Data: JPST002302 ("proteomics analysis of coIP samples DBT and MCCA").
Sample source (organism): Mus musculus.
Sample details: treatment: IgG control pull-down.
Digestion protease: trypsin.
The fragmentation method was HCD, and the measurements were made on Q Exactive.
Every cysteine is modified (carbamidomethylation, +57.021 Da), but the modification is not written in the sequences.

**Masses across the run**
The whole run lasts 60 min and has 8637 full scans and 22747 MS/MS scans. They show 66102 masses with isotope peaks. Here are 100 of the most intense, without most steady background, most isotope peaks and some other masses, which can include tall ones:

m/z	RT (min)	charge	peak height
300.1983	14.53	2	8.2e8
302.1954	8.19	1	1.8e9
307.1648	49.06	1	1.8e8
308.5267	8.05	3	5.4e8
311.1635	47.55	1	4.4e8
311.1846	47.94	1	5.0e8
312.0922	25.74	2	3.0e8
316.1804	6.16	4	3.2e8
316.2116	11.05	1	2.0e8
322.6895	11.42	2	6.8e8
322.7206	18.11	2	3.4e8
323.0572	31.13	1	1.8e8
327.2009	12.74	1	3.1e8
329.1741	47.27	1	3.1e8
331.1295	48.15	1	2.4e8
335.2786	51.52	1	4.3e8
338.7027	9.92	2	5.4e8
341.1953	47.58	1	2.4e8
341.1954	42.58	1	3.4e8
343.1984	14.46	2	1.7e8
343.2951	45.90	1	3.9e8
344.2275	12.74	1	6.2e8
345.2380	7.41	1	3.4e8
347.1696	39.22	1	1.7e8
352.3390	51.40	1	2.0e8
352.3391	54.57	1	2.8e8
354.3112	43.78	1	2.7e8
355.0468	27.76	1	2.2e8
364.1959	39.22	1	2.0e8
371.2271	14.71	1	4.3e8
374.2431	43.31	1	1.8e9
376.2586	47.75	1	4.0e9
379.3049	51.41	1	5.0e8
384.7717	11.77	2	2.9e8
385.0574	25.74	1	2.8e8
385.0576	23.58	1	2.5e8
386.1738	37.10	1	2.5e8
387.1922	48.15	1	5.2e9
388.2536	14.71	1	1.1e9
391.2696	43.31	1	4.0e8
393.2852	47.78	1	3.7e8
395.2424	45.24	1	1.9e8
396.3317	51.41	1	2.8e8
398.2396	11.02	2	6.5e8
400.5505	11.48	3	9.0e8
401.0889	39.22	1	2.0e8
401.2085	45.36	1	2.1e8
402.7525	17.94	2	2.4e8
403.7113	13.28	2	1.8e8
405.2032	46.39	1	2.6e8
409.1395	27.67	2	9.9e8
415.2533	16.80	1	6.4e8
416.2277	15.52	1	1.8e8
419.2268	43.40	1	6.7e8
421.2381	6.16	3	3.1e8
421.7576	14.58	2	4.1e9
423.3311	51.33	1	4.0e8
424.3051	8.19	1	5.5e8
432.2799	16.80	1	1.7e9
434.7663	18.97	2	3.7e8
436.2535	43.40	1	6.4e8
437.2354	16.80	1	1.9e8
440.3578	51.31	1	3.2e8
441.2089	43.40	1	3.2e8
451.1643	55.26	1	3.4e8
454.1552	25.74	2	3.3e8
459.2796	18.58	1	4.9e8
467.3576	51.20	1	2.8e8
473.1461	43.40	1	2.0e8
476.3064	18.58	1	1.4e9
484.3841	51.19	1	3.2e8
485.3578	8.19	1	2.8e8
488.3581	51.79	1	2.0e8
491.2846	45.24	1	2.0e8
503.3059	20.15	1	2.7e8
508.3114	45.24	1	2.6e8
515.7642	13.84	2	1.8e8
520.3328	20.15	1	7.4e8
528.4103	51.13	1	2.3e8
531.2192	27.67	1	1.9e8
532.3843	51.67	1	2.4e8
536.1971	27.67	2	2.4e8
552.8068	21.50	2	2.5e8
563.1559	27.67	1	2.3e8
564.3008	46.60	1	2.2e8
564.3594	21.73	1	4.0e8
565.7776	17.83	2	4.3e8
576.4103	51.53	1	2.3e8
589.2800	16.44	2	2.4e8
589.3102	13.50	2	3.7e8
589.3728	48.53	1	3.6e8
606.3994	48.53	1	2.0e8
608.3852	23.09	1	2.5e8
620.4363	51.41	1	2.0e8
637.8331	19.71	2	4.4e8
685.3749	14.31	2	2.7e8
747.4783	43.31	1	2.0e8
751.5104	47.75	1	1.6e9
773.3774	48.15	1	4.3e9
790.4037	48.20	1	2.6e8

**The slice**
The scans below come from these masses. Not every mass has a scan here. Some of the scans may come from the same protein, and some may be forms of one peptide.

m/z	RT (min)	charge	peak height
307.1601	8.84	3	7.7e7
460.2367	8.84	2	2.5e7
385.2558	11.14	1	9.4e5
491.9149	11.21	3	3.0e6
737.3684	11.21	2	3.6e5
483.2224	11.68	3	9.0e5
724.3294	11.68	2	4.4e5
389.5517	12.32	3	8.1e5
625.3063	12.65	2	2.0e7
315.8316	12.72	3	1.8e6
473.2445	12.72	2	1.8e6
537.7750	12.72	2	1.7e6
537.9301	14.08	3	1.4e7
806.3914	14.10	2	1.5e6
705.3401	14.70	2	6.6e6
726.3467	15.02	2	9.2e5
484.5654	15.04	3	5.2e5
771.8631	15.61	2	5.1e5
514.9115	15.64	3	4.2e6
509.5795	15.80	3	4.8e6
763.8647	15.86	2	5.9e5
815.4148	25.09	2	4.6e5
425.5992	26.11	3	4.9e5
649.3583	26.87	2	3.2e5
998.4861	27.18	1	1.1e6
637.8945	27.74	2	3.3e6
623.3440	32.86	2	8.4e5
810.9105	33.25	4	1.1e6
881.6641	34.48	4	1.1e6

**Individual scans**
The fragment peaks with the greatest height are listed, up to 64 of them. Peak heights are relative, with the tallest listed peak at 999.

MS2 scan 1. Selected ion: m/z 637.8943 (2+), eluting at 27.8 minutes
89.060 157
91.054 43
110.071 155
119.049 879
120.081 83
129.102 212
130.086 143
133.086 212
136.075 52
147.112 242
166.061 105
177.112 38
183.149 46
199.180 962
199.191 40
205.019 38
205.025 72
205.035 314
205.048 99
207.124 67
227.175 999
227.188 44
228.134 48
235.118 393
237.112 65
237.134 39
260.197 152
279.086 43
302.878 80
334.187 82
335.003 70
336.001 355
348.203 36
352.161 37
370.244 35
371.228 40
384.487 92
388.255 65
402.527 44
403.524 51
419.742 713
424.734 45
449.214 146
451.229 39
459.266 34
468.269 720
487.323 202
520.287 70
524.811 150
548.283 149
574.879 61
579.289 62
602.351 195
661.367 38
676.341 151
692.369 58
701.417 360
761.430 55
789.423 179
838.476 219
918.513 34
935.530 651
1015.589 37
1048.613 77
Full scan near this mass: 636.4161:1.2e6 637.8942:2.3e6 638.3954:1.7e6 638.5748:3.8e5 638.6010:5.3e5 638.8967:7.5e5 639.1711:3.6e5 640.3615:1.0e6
Top hit: LILPHVDVQLK
Certainty: 0.99
Assigned peaks:
- 110.071: immonium H
- 129.102: y1-H2O
- 130.086: y1-NH3
- 147.112: y1
- 199.180: a2
- 207.124: int. PH-CO
- 227.175: b2
- 228.134: int. VQ
- 235.118: int. PH
- 237.134: int. HV
- 260.197: y2
- 334.187: int. PHV
- 348.203: int. LPH
- 352.161: int. HVD
- 370.244: y3-H2O
- 371.228: y3-NH3
- 388.255: y3
- 419.742: y7^2
- 449.214: int. PHVD
- 451.229: int. HVDV
- 459.266: y8-H2O^2
- 468.269: y8^2
- 487.323: y4
- 524.811: y9^2
- 548.283: int. PHVDV
- 602.351: y5
- 676.341: int. PHVDVQ
- 701.417: y6
- 838.476: y7
- 935.530: y8
- 1015.589: b9
- 1048.613: y9

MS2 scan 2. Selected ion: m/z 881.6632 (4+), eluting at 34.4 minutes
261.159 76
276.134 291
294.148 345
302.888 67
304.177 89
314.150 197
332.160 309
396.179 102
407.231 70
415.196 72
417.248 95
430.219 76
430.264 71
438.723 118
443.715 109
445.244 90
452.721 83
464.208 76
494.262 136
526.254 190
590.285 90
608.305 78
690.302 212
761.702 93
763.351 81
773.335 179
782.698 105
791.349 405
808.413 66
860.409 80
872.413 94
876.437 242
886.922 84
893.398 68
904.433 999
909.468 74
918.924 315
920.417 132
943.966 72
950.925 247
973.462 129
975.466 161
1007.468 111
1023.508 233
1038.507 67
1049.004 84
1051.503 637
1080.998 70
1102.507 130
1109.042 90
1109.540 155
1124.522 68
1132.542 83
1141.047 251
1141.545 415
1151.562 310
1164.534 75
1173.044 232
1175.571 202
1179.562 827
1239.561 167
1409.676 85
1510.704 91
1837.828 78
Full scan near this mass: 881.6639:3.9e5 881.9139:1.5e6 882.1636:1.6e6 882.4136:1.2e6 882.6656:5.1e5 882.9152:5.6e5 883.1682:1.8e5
Top hit: FRCPETLFQPSFIGM[Oxidation]ESAGIHETTYNSIM[Oxidation]K
Certainty: 0.99
Assigned peaks:
- 261.159: int. LF
- 276.134: int. FQ
- 294.148: y2
- 304.177: b2
- 314.150: int. PSF-H2O
- 332.160: int. PSF
- 396.179: b6^2
- 407.231: y3
- 430.264: y4-CH4SO
- 443.715: b7-H2O^2
- 445.244: int. PSFI
- 452.721: b7^2
- 464.208: b3
- 494.262: y4
- 526.254: b8^2
- 590.285: b9^2
- 608.305: y5
- 690.302: b5
- 763.351: a6
- 773.335: b6-H2O
- 791.349: b6
- 872.413: y7
- 876.437: a7
- 904.433: b7
- 909.468: y8-CH4SO
- 918.924: y17-CH4SO^2
- 950.925: y17^2
- 973.462: y8
- 975.466: y18-CH4SO^2
- 1007.468: y18^2
- 1023.508: a8
- 1038.507: y9-CH4SO
- 1049.004: y19-CH4SO^2
- 1051.503: b8
- 1080.998: y19^2
- 1102.507: y9
- 1124.522: y20^2
- 1141.047: y21-CH4SO^2
- 1141.545: y21-CH4SO^2 iso1
- 1151.562: a9
- 1164.534: y21-NH3^2
- 1173.044: y21^2
- 1175.571: y10-CH4SO
- 1179.562: b9
- 1239.561: y10
- 1409.676: y12
- 1510.704: b12

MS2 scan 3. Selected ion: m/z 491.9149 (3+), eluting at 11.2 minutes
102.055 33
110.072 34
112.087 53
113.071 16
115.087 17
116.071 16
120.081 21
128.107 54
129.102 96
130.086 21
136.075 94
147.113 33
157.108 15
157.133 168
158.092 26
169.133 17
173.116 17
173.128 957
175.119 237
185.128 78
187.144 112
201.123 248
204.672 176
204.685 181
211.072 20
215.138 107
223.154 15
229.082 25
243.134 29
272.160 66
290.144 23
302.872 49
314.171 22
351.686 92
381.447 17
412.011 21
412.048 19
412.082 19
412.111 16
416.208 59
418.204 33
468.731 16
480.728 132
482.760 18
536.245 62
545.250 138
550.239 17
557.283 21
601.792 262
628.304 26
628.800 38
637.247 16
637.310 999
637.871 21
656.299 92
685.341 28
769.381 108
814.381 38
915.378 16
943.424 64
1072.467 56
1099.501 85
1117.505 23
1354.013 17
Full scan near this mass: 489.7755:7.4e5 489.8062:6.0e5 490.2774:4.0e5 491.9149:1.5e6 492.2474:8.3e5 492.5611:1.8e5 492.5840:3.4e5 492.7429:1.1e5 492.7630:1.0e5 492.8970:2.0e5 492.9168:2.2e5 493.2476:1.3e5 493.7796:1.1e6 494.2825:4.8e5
Top hit: SLALEEEQRQDR
Certainty: 0.99
Assigned peaks:
- 102.055: immonium E
- 112.087: immonium R-NH3
- 157.108: y1-H2O
- 157.133: int. LA-CO
- 158.092: y1-NH3
- 173.128: a2
- 175.119: y1
- 185.128: int. LA
- 201.123: b2
- 215.138: int. LE-CO
- 243.134: int. LE
- 272.160: b3
- 290.144: y2
- 314.171: int. ALE
- 351.686: y5^2
- 416.208: y6^2
- 418.204: y3
- 480.728: y7^2
- 536.245: y8-H2O^2
- 545.250: y8^2
- 557.283: y4-NH3
- 601.792: y9^2
- 628.304: y10-H2O^2
- 628.800: y10-NH3^2
- 637.310: y10^2
- 685.341: y5-NH3
- 814.381: y6-NH3
- 943.424: y7-NH3
- 1072.467: y8-NH3

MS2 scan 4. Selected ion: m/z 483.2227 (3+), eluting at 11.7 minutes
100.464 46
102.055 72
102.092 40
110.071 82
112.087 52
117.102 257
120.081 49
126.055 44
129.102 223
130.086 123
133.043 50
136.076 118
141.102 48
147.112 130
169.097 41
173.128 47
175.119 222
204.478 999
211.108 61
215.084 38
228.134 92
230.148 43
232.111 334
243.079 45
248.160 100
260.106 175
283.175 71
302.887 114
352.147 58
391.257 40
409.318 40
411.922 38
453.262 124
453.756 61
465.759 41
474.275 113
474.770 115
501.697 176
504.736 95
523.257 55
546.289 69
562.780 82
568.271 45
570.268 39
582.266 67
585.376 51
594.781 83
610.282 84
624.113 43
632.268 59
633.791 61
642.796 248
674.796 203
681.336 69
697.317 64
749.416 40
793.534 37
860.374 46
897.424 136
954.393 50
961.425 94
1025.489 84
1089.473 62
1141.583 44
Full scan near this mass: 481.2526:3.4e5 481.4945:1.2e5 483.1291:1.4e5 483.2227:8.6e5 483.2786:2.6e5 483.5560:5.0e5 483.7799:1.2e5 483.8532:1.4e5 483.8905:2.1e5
Top hit: VCVQTVESGAM[Oxidation]TK plus a sodium ion in place of a proton (+21.982 Da), site not determined
Certainty: 0.90
Assigned peaks:
- 129.102: y1-H2O
- 130.086: y1-NH3
- 133.043: immonium C(cam)
- 147.112: y1
- 230.148: y2-H2O
- 232.111: a2
- 248.160: y2
- 260.106: b2
- 352.147: int. TVE[Cation:Na]
- 523.257: y5
- 546.289: y6-CH4SO
- 562.780: y11-CH4SO^2
- 570.268: b5-H2O
- 594.781: y11^2
- 610.282: y6
- 642.796: y12-CH4SO^2
- 674.796: y12^2
- 860.374: y8
- 897.424: y9-CH4SO
- 961.425: y9
- 1025.489: y10-CH4SO
- 1089.473: y10

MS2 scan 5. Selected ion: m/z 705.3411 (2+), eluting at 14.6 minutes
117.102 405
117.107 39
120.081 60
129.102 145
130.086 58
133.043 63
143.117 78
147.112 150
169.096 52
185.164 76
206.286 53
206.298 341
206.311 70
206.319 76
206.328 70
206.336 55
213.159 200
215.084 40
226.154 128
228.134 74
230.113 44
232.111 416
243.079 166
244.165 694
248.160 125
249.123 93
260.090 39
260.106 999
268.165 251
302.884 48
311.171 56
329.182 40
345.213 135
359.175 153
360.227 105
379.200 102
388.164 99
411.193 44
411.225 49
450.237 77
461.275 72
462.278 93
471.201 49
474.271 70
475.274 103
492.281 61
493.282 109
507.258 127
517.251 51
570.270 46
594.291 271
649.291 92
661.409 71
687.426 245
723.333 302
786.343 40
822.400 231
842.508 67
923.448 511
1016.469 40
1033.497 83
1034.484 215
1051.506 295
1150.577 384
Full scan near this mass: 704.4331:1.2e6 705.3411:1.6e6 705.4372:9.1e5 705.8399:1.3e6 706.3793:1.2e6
Against scan 4, this peptide measures about 37.98 Da lighter. The peaks in common include scan 4's b2, y1 and y2. Shifted by that mass: that scan's y8 to 822.400, y9 to 923.448, y10 to 1051.506.
Top hit: VCVQTVESGAMTK
Certainty: 0.99
Assigned peaks:
- 129.102: y1-H2O
- 130.086: y1-NH3
- 133.043: immonium C(cam)
- 147.112: y1
- 228.134: int. VQ
- 230.113: int. QT
- 232.111: a2
- 248.160: y2
- 260.106: b2
- 311.171: int. VQT-H2O
- 329.182: int. VQT
- 359.175: b3
- 379.200: y3
- 388.164: int. CVQ
- 450.237: y4
- 507.258: y5
- 517.251: y10-H2O^2
- 570.270: b5-H2O
- 594.291: y6
- 723.333: y7
- 822.400: y8
- 923.448: y9
- 1033.497: y10-H2O
- 1034.484: y10-NH3
- 1051.506: y10
- 1150.577: y11

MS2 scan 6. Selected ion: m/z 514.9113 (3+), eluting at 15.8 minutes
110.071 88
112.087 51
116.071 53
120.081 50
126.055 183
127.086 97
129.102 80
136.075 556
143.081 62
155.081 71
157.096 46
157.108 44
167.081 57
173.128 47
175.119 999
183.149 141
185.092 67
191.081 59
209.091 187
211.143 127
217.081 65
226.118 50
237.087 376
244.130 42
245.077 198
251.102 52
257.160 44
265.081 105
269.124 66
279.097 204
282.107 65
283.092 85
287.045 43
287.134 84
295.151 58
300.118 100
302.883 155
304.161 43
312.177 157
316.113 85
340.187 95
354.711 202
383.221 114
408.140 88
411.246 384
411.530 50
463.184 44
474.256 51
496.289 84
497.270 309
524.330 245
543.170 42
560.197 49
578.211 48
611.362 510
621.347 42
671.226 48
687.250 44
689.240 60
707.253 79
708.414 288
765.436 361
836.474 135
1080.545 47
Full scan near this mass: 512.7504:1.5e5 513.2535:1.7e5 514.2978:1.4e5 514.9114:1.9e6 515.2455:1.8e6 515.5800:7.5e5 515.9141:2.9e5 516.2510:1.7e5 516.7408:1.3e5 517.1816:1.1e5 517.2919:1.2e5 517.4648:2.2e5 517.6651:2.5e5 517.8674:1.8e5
Top hit: [Acetyl]-QEYDEAGPSIVHR
Certainty: 0.85
Assigned peaks:
- 110.071: immonium H
- 112.087: immonium R-NH3
- 127.086: int. GP-CO
- 136.075: immonium Y
- 143.081: a1
- 155.081: int. GP
- 157.096: int. PS-CO
- 157.108: y1-H2O
- 167.081: int. PS-H2O
- 175.119: y1
- 185.092: int. PS
- 217.081: int. DE-CO
- 226.118: int. AGP
- 245.077: int. DE
- 251.102: int. YD-CO
- 279.097: int. YD
- 282.107: b2-H2O
- 283.092: b2-NH3
- 295.151: y2-NH3
- 300.118: b2
- 312.177: y2
- 316.113: int. DEA
- 354.711: y6^2
- 383.221: y7^2
- 408.140: int. EYD
- 411.246: y3
- 463.184: b3
- 474.256: y9-H2O^2
- 524.330: y4
- 560.197: b4-H2O
- 578.211: b4
- 611.362: y5
- 689.240: b5-H2O
- 707.253: b5
- 708.414: y6
- 765.436: y7
- 836.474: y8
- 1080.545: y10

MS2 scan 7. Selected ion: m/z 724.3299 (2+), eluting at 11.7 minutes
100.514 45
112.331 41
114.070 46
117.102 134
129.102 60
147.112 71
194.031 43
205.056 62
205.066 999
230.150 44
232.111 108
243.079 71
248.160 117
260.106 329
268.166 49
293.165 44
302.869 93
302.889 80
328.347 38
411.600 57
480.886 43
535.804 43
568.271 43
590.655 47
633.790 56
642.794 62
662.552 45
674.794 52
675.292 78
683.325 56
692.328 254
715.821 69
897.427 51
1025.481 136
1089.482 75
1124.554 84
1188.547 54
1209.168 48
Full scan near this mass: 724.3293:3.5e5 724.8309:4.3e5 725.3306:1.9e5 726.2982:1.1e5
Top hit: VCVQTVESGAM[Oxidation]TK, carrying a sodium ion in place of a proton (+21.982 Da) at an undetermined site
Certainty: 0.40
Assigned peaks:
- 129.102: y1-H2O
- 147.112: y1
- 230.150: y2-H2O
- 232.111: a2
- 248.160: y2
- 260.106: b2
- 642.794: y12-CH4SO^2
- 674.794: y12^2
- 675.292: y12^2 iso1
- 692.328: precursor-CH4SO^2
- 715.821: precursor-NH3^2
- 897.427: y9-CH4SO
- 1025.481: y10-CH4SO
- 1089.482: y10
- 1124.554: y11-CH4SO
- 1188.547: y11

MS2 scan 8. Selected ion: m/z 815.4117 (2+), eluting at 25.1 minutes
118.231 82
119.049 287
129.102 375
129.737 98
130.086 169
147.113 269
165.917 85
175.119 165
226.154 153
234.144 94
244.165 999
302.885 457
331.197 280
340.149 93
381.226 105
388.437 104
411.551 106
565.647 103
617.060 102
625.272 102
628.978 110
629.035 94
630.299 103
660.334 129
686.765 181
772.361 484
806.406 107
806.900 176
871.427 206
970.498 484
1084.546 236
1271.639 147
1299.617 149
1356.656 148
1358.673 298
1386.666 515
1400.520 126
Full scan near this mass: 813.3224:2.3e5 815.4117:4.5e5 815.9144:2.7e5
Top hit: [Gln->pyro-Glu]-QLRFEDVVNQSSPK
Certainty: 0.99
Assigned peaks:
- 129.102: y1-H2O
- 130.086: y1-NH3
- 147.113: y1
- 226.154: y2-H2O
- 244.165: y2
- 331.197: y3
- 381.226: b3
- 660.334: y6
- 772.361: b6
- 806.406: precursor-H2O^2
- 806.900: precursor-NH3^2
- 871.427: b7
- 970.498: b8
- 1084.546: b9
- 1271.639: a11
- 1299.617: b11
- 1358.673: a12
- 1386.666: b12

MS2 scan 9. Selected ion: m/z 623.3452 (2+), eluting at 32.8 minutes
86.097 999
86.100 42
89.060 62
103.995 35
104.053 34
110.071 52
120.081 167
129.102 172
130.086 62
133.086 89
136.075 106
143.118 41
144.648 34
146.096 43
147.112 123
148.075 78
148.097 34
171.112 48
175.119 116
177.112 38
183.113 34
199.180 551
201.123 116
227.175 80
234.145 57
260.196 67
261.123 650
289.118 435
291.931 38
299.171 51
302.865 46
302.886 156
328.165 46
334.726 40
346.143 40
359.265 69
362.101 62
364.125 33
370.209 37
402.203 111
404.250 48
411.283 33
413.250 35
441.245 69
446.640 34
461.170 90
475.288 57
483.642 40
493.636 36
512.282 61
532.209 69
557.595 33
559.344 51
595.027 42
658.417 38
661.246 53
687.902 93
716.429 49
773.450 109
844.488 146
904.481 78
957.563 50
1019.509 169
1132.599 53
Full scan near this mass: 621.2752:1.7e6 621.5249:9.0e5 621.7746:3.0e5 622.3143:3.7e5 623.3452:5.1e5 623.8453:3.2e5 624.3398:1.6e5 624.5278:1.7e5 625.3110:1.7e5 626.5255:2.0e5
Top hit: LIDDMVAQ[Deamidated]VLK
Certainty: 0.90
Assigned peaks:
- 86.097: immonium L/I
- 104.053: immonium M
- 129.102: y1-H2O
- 130.086: y1-NH3
- 147.112: y1
- 199.180: a2
- 227.175: b2
- 260.196: y2
- 346.143: int. DMV
- 359.265: y3
- 362.101: int. DDM
- 461.170: int. DDMV
- 559.344: y5
- 658.417: y6
- 904.481: y8
- 1019.509: y9
- 1132.599: y10

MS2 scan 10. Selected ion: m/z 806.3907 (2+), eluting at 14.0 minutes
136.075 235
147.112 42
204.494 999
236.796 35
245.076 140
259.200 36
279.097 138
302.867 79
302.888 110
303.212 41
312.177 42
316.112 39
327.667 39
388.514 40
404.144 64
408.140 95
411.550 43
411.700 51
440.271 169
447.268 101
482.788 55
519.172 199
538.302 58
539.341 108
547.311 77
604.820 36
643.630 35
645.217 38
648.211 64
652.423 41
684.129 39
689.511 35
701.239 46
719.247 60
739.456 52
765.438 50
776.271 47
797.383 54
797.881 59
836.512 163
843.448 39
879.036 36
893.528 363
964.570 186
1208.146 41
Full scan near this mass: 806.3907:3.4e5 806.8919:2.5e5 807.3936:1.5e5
Top hit: [Gln->pyro-Glu]-QEYDEAGPSIVHRK
Certainty: 0.99
Assigned peaks:
- 136.075: immonium Y
- 147.112: y1
- 245.076: int. DE
- 279.097: int. YD
- 303.212: y2
- 316.112: int. DEA
- 404.144: b3
- 408.140: int. EYD
- 440.271: y3
- 447.268: y8^2
- 482.788: y9^2
- 519.172: b4
- 538.302: y10-H2O^2
- 539.341: y4
- 547.311: y10^2
- 604.820: y11^2
- 648.211: b5
- 652.423: y5
- 701.239: b6-H2O
- 719.247: b6
- 739.456: y6
- 776.271: b7
- 797.383: precursor-H2O^2
- 797.881: precursor-NH3^2
- 836.512: y7
- 893.528: y8
- 964.570: y9

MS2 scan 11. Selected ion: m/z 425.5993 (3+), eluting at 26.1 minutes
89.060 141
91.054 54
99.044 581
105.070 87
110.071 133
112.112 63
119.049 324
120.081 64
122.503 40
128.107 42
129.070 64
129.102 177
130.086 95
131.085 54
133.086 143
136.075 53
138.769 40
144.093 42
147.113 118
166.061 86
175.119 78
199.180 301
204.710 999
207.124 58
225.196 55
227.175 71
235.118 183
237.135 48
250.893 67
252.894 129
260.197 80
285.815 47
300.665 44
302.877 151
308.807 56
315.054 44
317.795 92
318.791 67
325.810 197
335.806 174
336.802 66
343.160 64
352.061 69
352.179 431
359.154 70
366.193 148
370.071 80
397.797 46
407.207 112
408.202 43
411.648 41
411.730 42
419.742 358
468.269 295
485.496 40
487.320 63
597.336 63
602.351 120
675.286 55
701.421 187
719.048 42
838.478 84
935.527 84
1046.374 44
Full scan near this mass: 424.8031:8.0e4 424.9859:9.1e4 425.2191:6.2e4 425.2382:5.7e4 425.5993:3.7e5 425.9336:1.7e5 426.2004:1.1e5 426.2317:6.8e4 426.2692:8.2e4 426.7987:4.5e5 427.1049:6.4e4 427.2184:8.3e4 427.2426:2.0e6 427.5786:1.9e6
Same neutral mass as scan 1, in a different charge state, but 2 min earlier. Recurring here: scan 1's y2, y4, y5, y6, y7, y7^2, y8 and y8^2.
Top hit: LILPHVDVQLK
Certainty: 0.99
Assigned peaks:
- 110.071: immonium H
- 129.102: y1-H2O
- 130.086: y1-NH3
- 147.113: y1
- 199.180: a2
- 227.175: b2
- 260.197: y2
- 343.160: int. DVQ
- 419.742: y7^2
- 468.269: y8^2
- 487.320: y4
- 602.351: y5
- 701.421: y6
- 838.478: y7
- 935.527: y8

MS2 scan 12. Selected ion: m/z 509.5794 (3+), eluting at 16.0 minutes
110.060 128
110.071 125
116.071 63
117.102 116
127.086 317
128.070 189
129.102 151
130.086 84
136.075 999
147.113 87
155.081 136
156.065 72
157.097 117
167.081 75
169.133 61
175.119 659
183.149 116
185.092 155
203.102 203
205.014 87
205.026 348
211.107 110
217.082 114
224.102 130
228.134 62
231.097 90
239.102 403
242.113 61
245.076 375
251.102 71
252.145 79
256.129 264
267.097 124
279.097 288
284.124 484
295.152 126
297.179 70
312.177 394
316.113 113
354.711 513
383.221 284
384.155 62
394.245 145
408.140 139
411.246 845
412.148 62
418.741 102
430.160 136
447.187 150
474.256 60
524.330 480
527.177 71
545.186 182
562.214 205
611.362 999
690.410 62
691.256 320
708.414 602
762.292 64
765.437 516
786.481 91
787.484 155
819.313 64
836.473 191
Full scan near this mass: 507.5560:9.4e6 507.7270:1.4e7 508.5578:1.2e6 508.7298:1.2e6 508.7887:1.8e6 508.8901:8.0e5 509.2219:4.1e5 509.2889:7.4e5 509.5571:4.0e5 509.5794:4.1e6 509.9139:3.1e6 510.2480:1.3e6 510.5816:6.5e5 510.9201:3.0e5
Against scan 6, this peptide measures about 16.00 Da lighter. Recurring here: scan 6's y3, y4, y5, y6, y6^2, y7, y7^2 and y8. Moved by the same mass: scan 6's b2 to 284.124, b3 to 447.187, b4 to 562.214, b5 to 691.256.
Top hit: [Delta:H(2)C(2)]-QEYDEAGPSIVHR
Certainty: 0.90
Assigned peaks:
- 110.071: immonium H
- 127.086: a1
- 136.075: immonium Y
- 155.081: b1
- 157.097: int. PS-CO
- 167.081: int. PS-H2O
- 175.119: y1
- 185.092: int. PS
- 217.082: int. DE-CO
- 224.102: int. GPS-H2O
- 242.113: int. GPS
- 245.076: int. DE
- 251.102: int. YD-CO
- 256.129: a2
- 267.097: b2-NH3
- 279.097: int. YD
- 284.124: b2
- 295.152: y2-NH3
- 297.179: y5-H2O^2
- 312.177: y2
- 316.113: int. DEA
- 354.711: y6^2
- 383.221: y7^2
- 408.140: int. EYD
- 411.246: y3
- 418.741: y8^2
- 430.160: b3-NH3
- 447.187: b3
- 474.256: y9-H2O^2
- 524.330: y4
- 545.186: b4-NH3
- 562.214: b4
- 611.362: y5
- 690.410: y6-H2O
- 691.256: b5
- 708.414: y6
- 762.292: b6
- 765.437: y7
- 819.313: b7
- 836.473: y8

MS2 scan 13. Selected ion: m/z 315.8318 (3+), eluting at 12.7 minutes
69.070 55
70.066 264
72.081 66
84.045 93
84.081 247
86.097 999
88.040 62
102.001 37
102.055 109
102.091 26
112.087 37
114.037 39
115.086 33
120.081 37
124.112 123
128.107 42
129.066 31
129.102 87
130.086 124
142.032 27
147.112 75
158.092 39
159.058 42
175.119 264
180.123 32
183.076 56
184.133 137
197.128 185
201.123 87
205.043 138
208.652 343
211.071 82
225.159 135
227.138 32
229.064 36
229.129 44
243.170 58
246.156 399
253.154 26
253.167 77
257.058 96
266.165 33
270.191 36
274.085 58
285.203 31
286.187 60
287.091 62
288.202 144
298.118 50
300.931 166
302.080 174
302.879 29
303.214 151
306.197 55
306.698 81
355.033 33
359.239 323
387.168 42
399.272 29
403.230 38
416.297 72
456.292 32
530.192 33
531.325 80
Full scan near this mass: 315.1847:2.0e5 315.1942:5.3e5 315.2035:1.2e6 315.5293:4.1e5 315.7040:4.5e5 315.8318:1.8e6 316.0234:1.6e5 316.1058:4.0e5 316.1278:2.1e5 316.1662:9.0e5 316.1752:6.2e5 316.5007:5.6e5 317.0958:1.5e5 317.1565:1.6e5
Top hit: [Delta:H(2)C(2)]-CDIDIRK
Certainty: 0.90
Assigned peaks:
- 84.081: immonium K-NH3
- 86.097: immonium L/I
- 88.040: immonium D
- 112.087: immonium R-NH3
- 129.102: y1-H2O
- 130.086: y1-NH3
- 147.112: y1
- 159.058: a1
- 208.652: y3^2
- 266.165: y4^2
- 274.085: a2
- 285.203: y2-H2O
- 286.187: y2-NH3
- 302.080: b2
- 303.214: y2
- 387.168: a3
- 399.272: y3-NH3
- 416.297: y3
- 530.192: b4
- 531.325: y4

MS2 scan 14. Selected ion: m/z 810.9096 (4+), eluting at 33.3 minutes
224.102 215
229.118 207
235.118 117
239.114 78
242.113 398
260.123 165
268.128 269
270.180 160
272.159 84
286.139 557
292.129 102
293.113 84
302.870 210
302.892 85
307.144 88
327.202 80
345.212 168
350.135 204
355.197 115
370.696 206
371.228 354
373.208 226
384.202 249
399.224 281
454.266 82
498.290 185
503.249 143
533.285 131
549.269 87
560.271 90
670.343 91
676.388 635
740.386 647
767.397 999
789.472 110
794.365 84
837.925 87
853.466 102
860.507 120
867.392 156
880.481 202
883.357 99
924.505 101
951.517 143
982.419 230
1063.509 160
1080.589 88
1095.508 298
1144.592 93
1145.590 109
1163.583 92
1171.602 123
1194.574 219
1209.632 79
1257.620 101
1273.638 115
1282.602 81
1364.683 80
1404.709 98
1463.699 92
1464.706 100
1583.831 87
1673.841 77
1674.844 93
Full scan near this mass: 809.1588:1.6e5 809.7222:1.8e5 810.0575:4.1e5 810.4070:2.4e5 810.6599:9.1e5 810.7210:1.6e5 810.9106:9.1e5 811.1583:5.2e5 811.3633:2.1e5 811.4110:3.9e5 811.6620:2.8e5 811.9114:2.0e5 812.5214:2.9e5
Top hit: no peptide assigned

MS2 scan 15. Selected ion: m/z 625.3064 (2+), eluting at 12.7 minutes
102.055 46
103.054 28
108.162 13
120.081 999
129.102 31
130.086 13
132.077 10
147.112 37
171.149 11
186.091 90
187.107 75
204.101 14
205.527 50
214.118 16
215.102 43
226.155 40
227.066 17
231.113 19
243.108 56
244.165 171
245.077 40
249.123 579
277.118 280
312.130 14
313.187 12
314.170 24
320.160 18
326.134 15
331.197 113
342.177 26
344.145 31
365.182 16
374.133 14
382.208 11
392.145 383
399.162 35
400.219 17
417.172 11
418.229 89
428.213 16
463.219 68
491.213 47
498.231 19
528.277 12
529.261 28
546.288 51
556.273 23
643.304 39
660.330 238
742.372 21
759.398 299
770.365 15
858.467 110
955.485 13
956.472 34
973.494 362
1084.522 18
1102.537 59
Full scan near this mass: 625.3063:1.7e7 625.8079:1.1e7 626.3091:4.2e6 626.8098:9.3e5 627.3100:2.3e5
Compared with scan 8, this peptide measures about 380.21 Da lighter. The peaks in common include that scan's y1, y2, y3 and y6. Moved by the same mass: that scan's b6 to 392.145 (b3 here), b7 to 491.213 (b4 here).
Top hit: FEDVVNQSSPK
Certainty: 0.99
Assigned peaks:
- 102.055: immonium E
- 120.081: immonium F
- 129.102: y1-H2O
- 130.086: y1-NH3
- 147.112: y1
- 187.107: int. DV-CO
- 214.118: int. VN
- 215.102: int. DV
- 226.155: y2-H2O
- 227.066: int. ED-H2O
- 243.108: int. NQ
- 244.165: y2
- 245.077: int. ED
- 249.123: a2
- 277.118: b2
- 313.187: y3-H2O
- 314.170: y3-NH3
- 326.134: int. EDV-H2O
- 331.197: y3
- 342.177: int. VNQ
- 344.145: int. EDV
- 374.133: b3-H2O
- 392.145: b3
- 400.219: y4-H2O
- 417.172: int. NQSS
- 418.229: y4
- 428.213: int. DVVN
- 463.219: a4
- 491.213: b4
- 528.277: y5-H2O
- 529.261: y5-NH3
- 546.288: y5
- 643.304: y6-NH3
- 660.330: y6
- 742.372: y7-NH3
- 759.398: y7
- 858.467: y8
- 955.485: y9-H2O
- 956.472: y9-NH3
- 973.494: y9
- 1084.522: y10-H2O
- 1102.537: y10

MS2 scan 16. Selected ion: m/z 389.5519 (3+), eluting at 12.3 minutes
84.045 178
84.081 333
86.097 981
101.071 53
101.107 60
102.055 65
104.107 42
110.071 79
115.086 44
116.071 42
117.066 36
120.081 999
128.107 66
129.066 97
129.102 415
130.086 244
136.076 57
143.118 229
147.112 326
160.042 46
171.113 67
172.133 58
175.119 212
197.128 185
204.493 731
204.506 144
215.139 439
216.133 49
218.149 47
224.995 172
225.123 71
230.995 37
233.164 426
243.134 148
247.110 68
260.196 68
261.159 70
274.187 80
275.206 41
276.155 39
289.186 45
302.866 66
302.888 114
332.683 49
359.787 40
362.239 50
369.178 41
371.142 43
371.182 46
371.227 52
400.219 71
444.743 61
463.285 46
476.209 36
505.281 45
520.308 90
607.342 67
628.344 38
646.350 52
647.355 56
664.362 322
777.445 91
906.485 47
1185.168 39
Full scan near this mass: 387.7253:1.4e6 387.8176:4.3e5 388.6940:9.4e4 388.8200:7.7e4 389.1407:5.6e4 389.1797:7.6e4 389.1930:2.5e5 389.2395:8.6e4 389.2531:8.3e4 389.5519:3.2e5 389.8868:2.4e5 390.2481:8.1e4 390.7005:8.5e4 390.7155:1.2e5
Top hit: FIEIGSGTSKK
Certainty: 0.99
Assigned peaks:
- 84.045: immonium E-H2O
- 84.081: immonium K-NH3
- 86.097: immonium L/I
- 101.107: immonium K
- 102.055: immonium E
- 120.081: immonium F
- 129.102: y1-H2O
- 130.086: y1-NH3
- 143.118: int. IG-CO
- 147.112: y1
- 171.113: int. IG
- 215.139: int. IE-CO
- 216.133: int. SK
- 225.123: int. IE-H2O
- 233.164: a2
- 243.134: int. IE
- 261.159: b2
- 275.206: y2
- 332.683: y7^2
- 362.239: y3
- 444.743: y9-H2O^2
- 463.285: y4
- 520.308: y5
- 607.342: y6
- 646.350: y7-H2O
- 664.362: y7
- 777.445: y8
- 906.485: y9

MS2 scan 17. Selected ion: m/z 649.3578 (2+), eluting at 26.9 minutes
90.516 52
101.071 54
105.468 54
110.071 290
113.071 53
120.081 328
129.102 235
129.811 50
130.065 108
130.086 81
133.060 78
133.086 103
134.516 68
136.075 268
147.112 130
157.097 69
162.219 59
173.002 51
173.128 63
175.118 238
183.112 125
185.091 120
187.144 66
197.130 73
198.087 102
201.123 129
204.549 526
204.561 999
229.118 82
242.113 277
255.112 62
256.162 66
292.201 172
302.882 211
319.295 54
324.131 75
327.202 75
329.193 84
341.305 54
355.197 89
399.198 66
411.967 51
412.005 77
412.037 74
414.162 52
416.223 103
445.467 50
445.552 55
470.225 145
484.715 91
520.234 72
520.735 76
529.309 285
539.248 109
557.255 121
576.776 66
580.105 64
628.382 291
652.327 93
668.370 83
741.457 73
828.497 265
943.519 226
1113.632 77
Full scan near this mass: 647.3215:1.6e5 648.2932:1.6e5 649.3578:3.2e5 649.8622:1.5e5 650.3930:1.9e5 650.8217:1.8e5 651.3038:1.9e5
Top hit: [Delta:H(2)C(2)]-TGGLDSLVLSPGR
Certainty: 0.90
Assigned peaks:
- 157.097: a2
- 175.118: y1
- 185.091: b2
- 242.113: b3
- 327.202: a4
- 329.193: y3
- 355.197: b4
- 399.198: y4-NH3
- 416.223: y4
- 470.225: b5
- 529.309: y5
- 539.248: b6-H2O
- 557.255: b6
- 628.382: y6
- 652.327: b7-H2O
- 741.457: y7
- 828.497: y8
- 943.519: y9
- 1113.632: y11

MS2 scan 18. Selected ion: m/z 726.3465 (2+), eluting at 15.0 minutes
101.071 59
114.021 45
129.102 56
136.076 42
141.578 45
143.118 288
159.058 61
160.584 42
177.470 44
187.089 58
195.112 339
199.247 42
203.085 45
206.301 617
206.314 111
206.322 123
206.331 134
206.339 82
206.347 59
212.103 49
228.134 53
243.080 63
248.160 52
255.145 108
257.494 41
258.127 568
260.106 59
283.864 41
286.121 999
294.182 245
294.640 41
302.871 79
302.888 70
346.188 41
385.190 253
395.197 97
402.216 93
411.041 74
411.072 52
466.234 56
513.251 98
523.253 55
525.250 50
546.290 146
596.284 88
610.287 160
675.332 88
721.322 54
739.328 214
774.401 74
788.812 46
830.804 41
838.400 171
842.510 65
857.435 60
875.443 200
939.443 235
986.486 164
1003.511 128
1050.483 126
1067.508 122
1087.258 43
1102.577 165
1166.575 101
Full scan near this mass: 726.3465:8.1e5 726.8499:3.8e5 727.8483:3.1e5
Relative to scan 4, the neutral mass is about 4.03 Da heavier. Shared peaks include scan 4's y2, y5 and y6.
Top hit: [Delta:H(2)C(2)]-VCVQTVESGAM[Oxidation]TK
Certainty: 0.90
Assigned peaks:
- 101.071: immonium Q
- 129.102: y1-H2O
- 228.134: int. VQ
- 248.160: y2
- 258.127: a2
- 260.106: int. CV
- 286.121: b2
- 385.190: b3
- 395.197: y3
- 466.234: y4
- 513.251: b4
- 523.253: y5
- 525.250: y10-H2O^2
- 546.290: y6-CH4SO
- 596.284: b5-H2O
- 610.287: y6
- 675.332: y7-CH4SO
- 721.322: y7-H2O
- 739.328: y7
- 774.401: y8-CH4SO
- 838.400: y8
- 875.443: y9-CH4SO
- 939.443: y9
- 1003.511: y10-CH4SO
- 1050.483: y10-NH3
- 1067.508: y10
- 1102.577: y11-CH4SO
- 1166.575: y11

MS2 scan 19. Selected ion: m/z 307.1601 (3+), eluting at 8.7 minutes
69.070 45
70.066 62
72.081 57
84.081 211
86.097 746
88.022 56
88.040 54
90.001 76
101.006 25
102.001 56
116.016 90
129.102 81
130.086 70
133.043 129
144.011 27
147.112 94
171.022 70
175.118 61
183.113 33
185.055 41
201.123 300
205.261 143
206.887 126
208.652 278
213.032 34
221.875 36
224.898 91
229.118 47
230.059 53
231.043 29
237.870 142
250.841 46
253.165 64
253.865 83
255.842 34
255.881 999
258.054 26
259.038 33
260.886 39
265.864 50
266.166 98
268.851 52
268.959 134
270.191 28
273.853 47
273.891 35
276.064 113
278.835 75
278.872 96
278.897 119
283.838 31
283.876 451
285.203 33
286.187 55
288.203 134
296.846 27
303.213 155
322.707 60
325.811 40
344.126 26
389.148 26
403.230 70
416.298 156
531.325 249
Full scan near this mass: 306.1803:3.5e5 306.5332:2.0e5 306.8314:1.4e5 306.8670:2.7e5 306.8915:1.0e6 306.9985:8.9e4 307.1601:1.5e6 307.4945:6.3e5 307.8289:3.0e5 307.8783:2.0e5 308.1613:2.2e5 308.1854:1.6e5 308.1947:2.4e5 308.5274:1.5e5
Compared with scan 13, the neutral mass is about 26.02 Da lighter. Shared peaks include that scan's y1, y2, y3, y3^2, y4 and y4^2. Moved by the same mass: scan 13's b2 to 276.064.
Top hit: CDIDIRK
Certainty: 0.99
Assigned peaks:
- 84.081: immonium K-NH3
- 86.097: immonium L/I
- 88.040: immonium D
- 129.102: y1-H2O
- 130.086: y1-NH3
- 133.043: a1
- 147.112: y1
- 208.652: y3^2
- 258.054: b2-H2O
- 266.166: y4^2
- 276.064: b2
- 285.203: y2-H2O
- 286.187: y2-NH3
- 303.213: y2
- 322.707: y5^2
- 389.148: b3
- 416.298: y3
- 531.325: y4

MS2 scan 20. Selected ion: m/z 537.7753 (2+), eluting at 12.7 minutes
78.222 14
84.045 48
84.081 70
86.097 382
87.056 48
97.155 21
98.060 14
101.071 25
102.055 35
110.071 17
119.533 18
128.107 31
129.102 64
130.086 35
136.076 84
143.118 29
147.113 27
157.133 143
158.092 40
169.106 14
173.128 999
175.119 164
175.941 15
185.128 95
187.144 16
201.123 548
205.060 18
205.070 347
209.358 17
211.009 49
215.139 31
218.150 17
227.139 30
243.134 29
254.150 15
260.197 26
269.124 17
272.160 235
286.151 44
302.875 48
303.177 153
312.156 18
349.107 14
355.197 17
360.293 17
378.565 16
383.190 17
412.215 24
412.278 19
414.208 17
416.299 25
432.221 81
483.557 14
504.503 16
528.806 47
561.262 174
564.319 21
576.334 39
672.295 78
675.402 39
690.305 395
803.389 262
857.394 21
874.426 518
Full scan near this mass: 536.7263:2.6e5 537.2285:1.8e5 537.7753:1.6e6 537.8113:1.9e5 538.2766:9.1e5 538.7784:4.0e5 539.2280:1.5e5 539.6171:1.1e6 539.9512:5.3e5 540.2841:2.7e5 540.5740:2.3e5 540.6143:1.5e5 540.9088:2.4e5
Relative to scan 3, the neutral mass is about 399.19 Da lighter. The peaks in common include that scan's b2, b3 and y1.
Top hit: SLALEEEQR
Certainty: 0.99
Assigned peaks:
- 84.045: immonium E-H2O
- 86.097: immonium L/I
- 101.071: immonium Q
- 102.055: immonium E
- 157.133: int. LA-CO
- 158.092: y1-NH3
- 173.128: a2
- 175.119: y1
- 185.128: int. LA
- 201.123: b2
- 215.139: int. LE-CO
- 243.134: int. LE
- 254.150: b3-H2O
- 272.160: b3
- 286.151: y2-NH3
- 303.177: y2
- 414.208: y3-H2O
- 432.221: y3
- 561.262: y4
- 672.295: y5-H2O
- 690.305: y5
- 803.389: y6
- 857.394: y7-NH3
- 874.426: y7

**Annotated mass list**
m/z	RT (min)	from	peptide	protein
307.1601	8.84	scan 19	CDIDIRK	Actc1 (or a close relative)
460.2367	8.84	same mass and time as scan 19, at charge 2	CDIDIRK	Actc1 (or a close relative)
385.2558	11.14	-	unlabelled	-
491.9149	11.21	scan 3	SLALEEEQRQDR	Hhatl
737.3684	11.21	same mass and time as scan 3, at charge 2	SLALEEEQRQDR	Hhatl
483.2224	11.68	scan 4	VCVQTVESGAM[Oxidation]TK + a sodium ion in place of a proton (+21.982 Da) (site open)	Idh2
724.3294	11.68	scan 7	VCVQTVESGAM[Oxidation]TK with a sodium ion in place of a proton (+21.982 Da) (unlocalised) (only a guess)	Idh2, if the peptide is right
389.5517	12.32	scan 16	FIEIGSGTSKK	Tarbp2
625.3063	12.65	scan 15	FEDVVNQSSPK	Tial1
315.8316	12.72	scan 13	[Delta:H(2)C(2)]-CDIDIRK	Actc1 (or a close relative)
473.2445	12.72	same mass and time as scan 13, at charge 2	[Delta:H(2)C(2)]-CDIDIRK	Actc1 (or a close relative)
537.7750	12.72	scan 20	SLALEEEQR	Hhatl
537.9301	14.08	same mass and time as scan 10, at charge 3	[Gln->pyro-Glu]-QEYDEAGPSIVHRK	Actc1 (or a close relative)
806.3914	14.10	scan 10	[Gln->pyro-Glu]-QEYDEAGPSIVHRK	Actc1 (or a close relative)
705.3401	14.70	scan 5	VCVQTVESGAMTK	Idh2
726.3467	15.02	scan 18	[Delta:H(2)C(2)]-VCVQTVESGAM[Oxidation]TK	Idh2
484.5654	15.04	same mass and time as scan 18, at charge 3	[Delta:H(2)C(2)]-VCVQTVESGAM[Oxidation]TK	Idh2
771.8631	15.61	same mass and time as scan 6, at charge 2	[Acetyl]-QEYDEAGPSIVHR	Actc1 (or a close relative)
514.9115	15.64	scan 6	[Acetyl]-QEYDEAGPSIVHR	Actc1 (or a close relative)
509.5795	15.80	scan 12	[Delta:H(2)C(2)]-QEYDEAGPSIVHR	Actc1 (or a close relative)
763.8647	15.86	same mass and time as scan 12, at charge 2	[Delta:H(2)C(2)]-QEYDEAGPSIVHR	Actc1 (or a close relative)
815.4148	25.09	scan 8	[Gln->pyro-Glu]-QLRFEDVVNQSSPK	Tial1
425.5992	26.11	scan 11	LILPHVDVQLK	Idh2
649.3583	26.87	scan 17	[Delta:H(2)C(2)]-TGGLDSLVLSPGR	Adprhl1
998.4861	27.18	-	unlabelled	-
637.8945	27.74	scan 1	LILPHVDVQLK	Idh2
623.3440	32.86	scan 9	LIDDMVAQ[Deamidated]VLK	Idh2
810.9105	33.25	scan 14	unlabelled	-
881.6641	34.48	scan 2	FRCPETLFQPSFIGM[Oxidation]ESAGIHETTYNSIM[Oxidation]K	Actc1 (or a close relative)

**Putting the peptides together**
- Scans 1, 4, 5, 9, 11 and 18: 3 peptides of Isocitrate dehydrogenase [NADP], mitochondrial (Idh2, P54071). These scans cover residues 70-80, 289-299 and 401-413 of its 452 residues. Scan 7 may belong here too.
- Scans 2, 6, 10, 12, 13 and 19: 4 peptides of Actin, alpha cardiac muscle 1 (Actc1, P68033). These scans cover residues 257-293 and 362-375 of its 377 residues. Each could also come from a close relative.
- Scans 3 and 20: 2 peptides of Protein-cysteine N-palmitoyltransferase HHAT-like protein (Hhatl, Q9D1G3). These scans cover residues 488-499 of its 503 residues.
- Scans 8 and 15: 2 peptides of Nucleolysin TIAR (Tial1, P70318). These scans cover residues 207-220 of its 392 residues.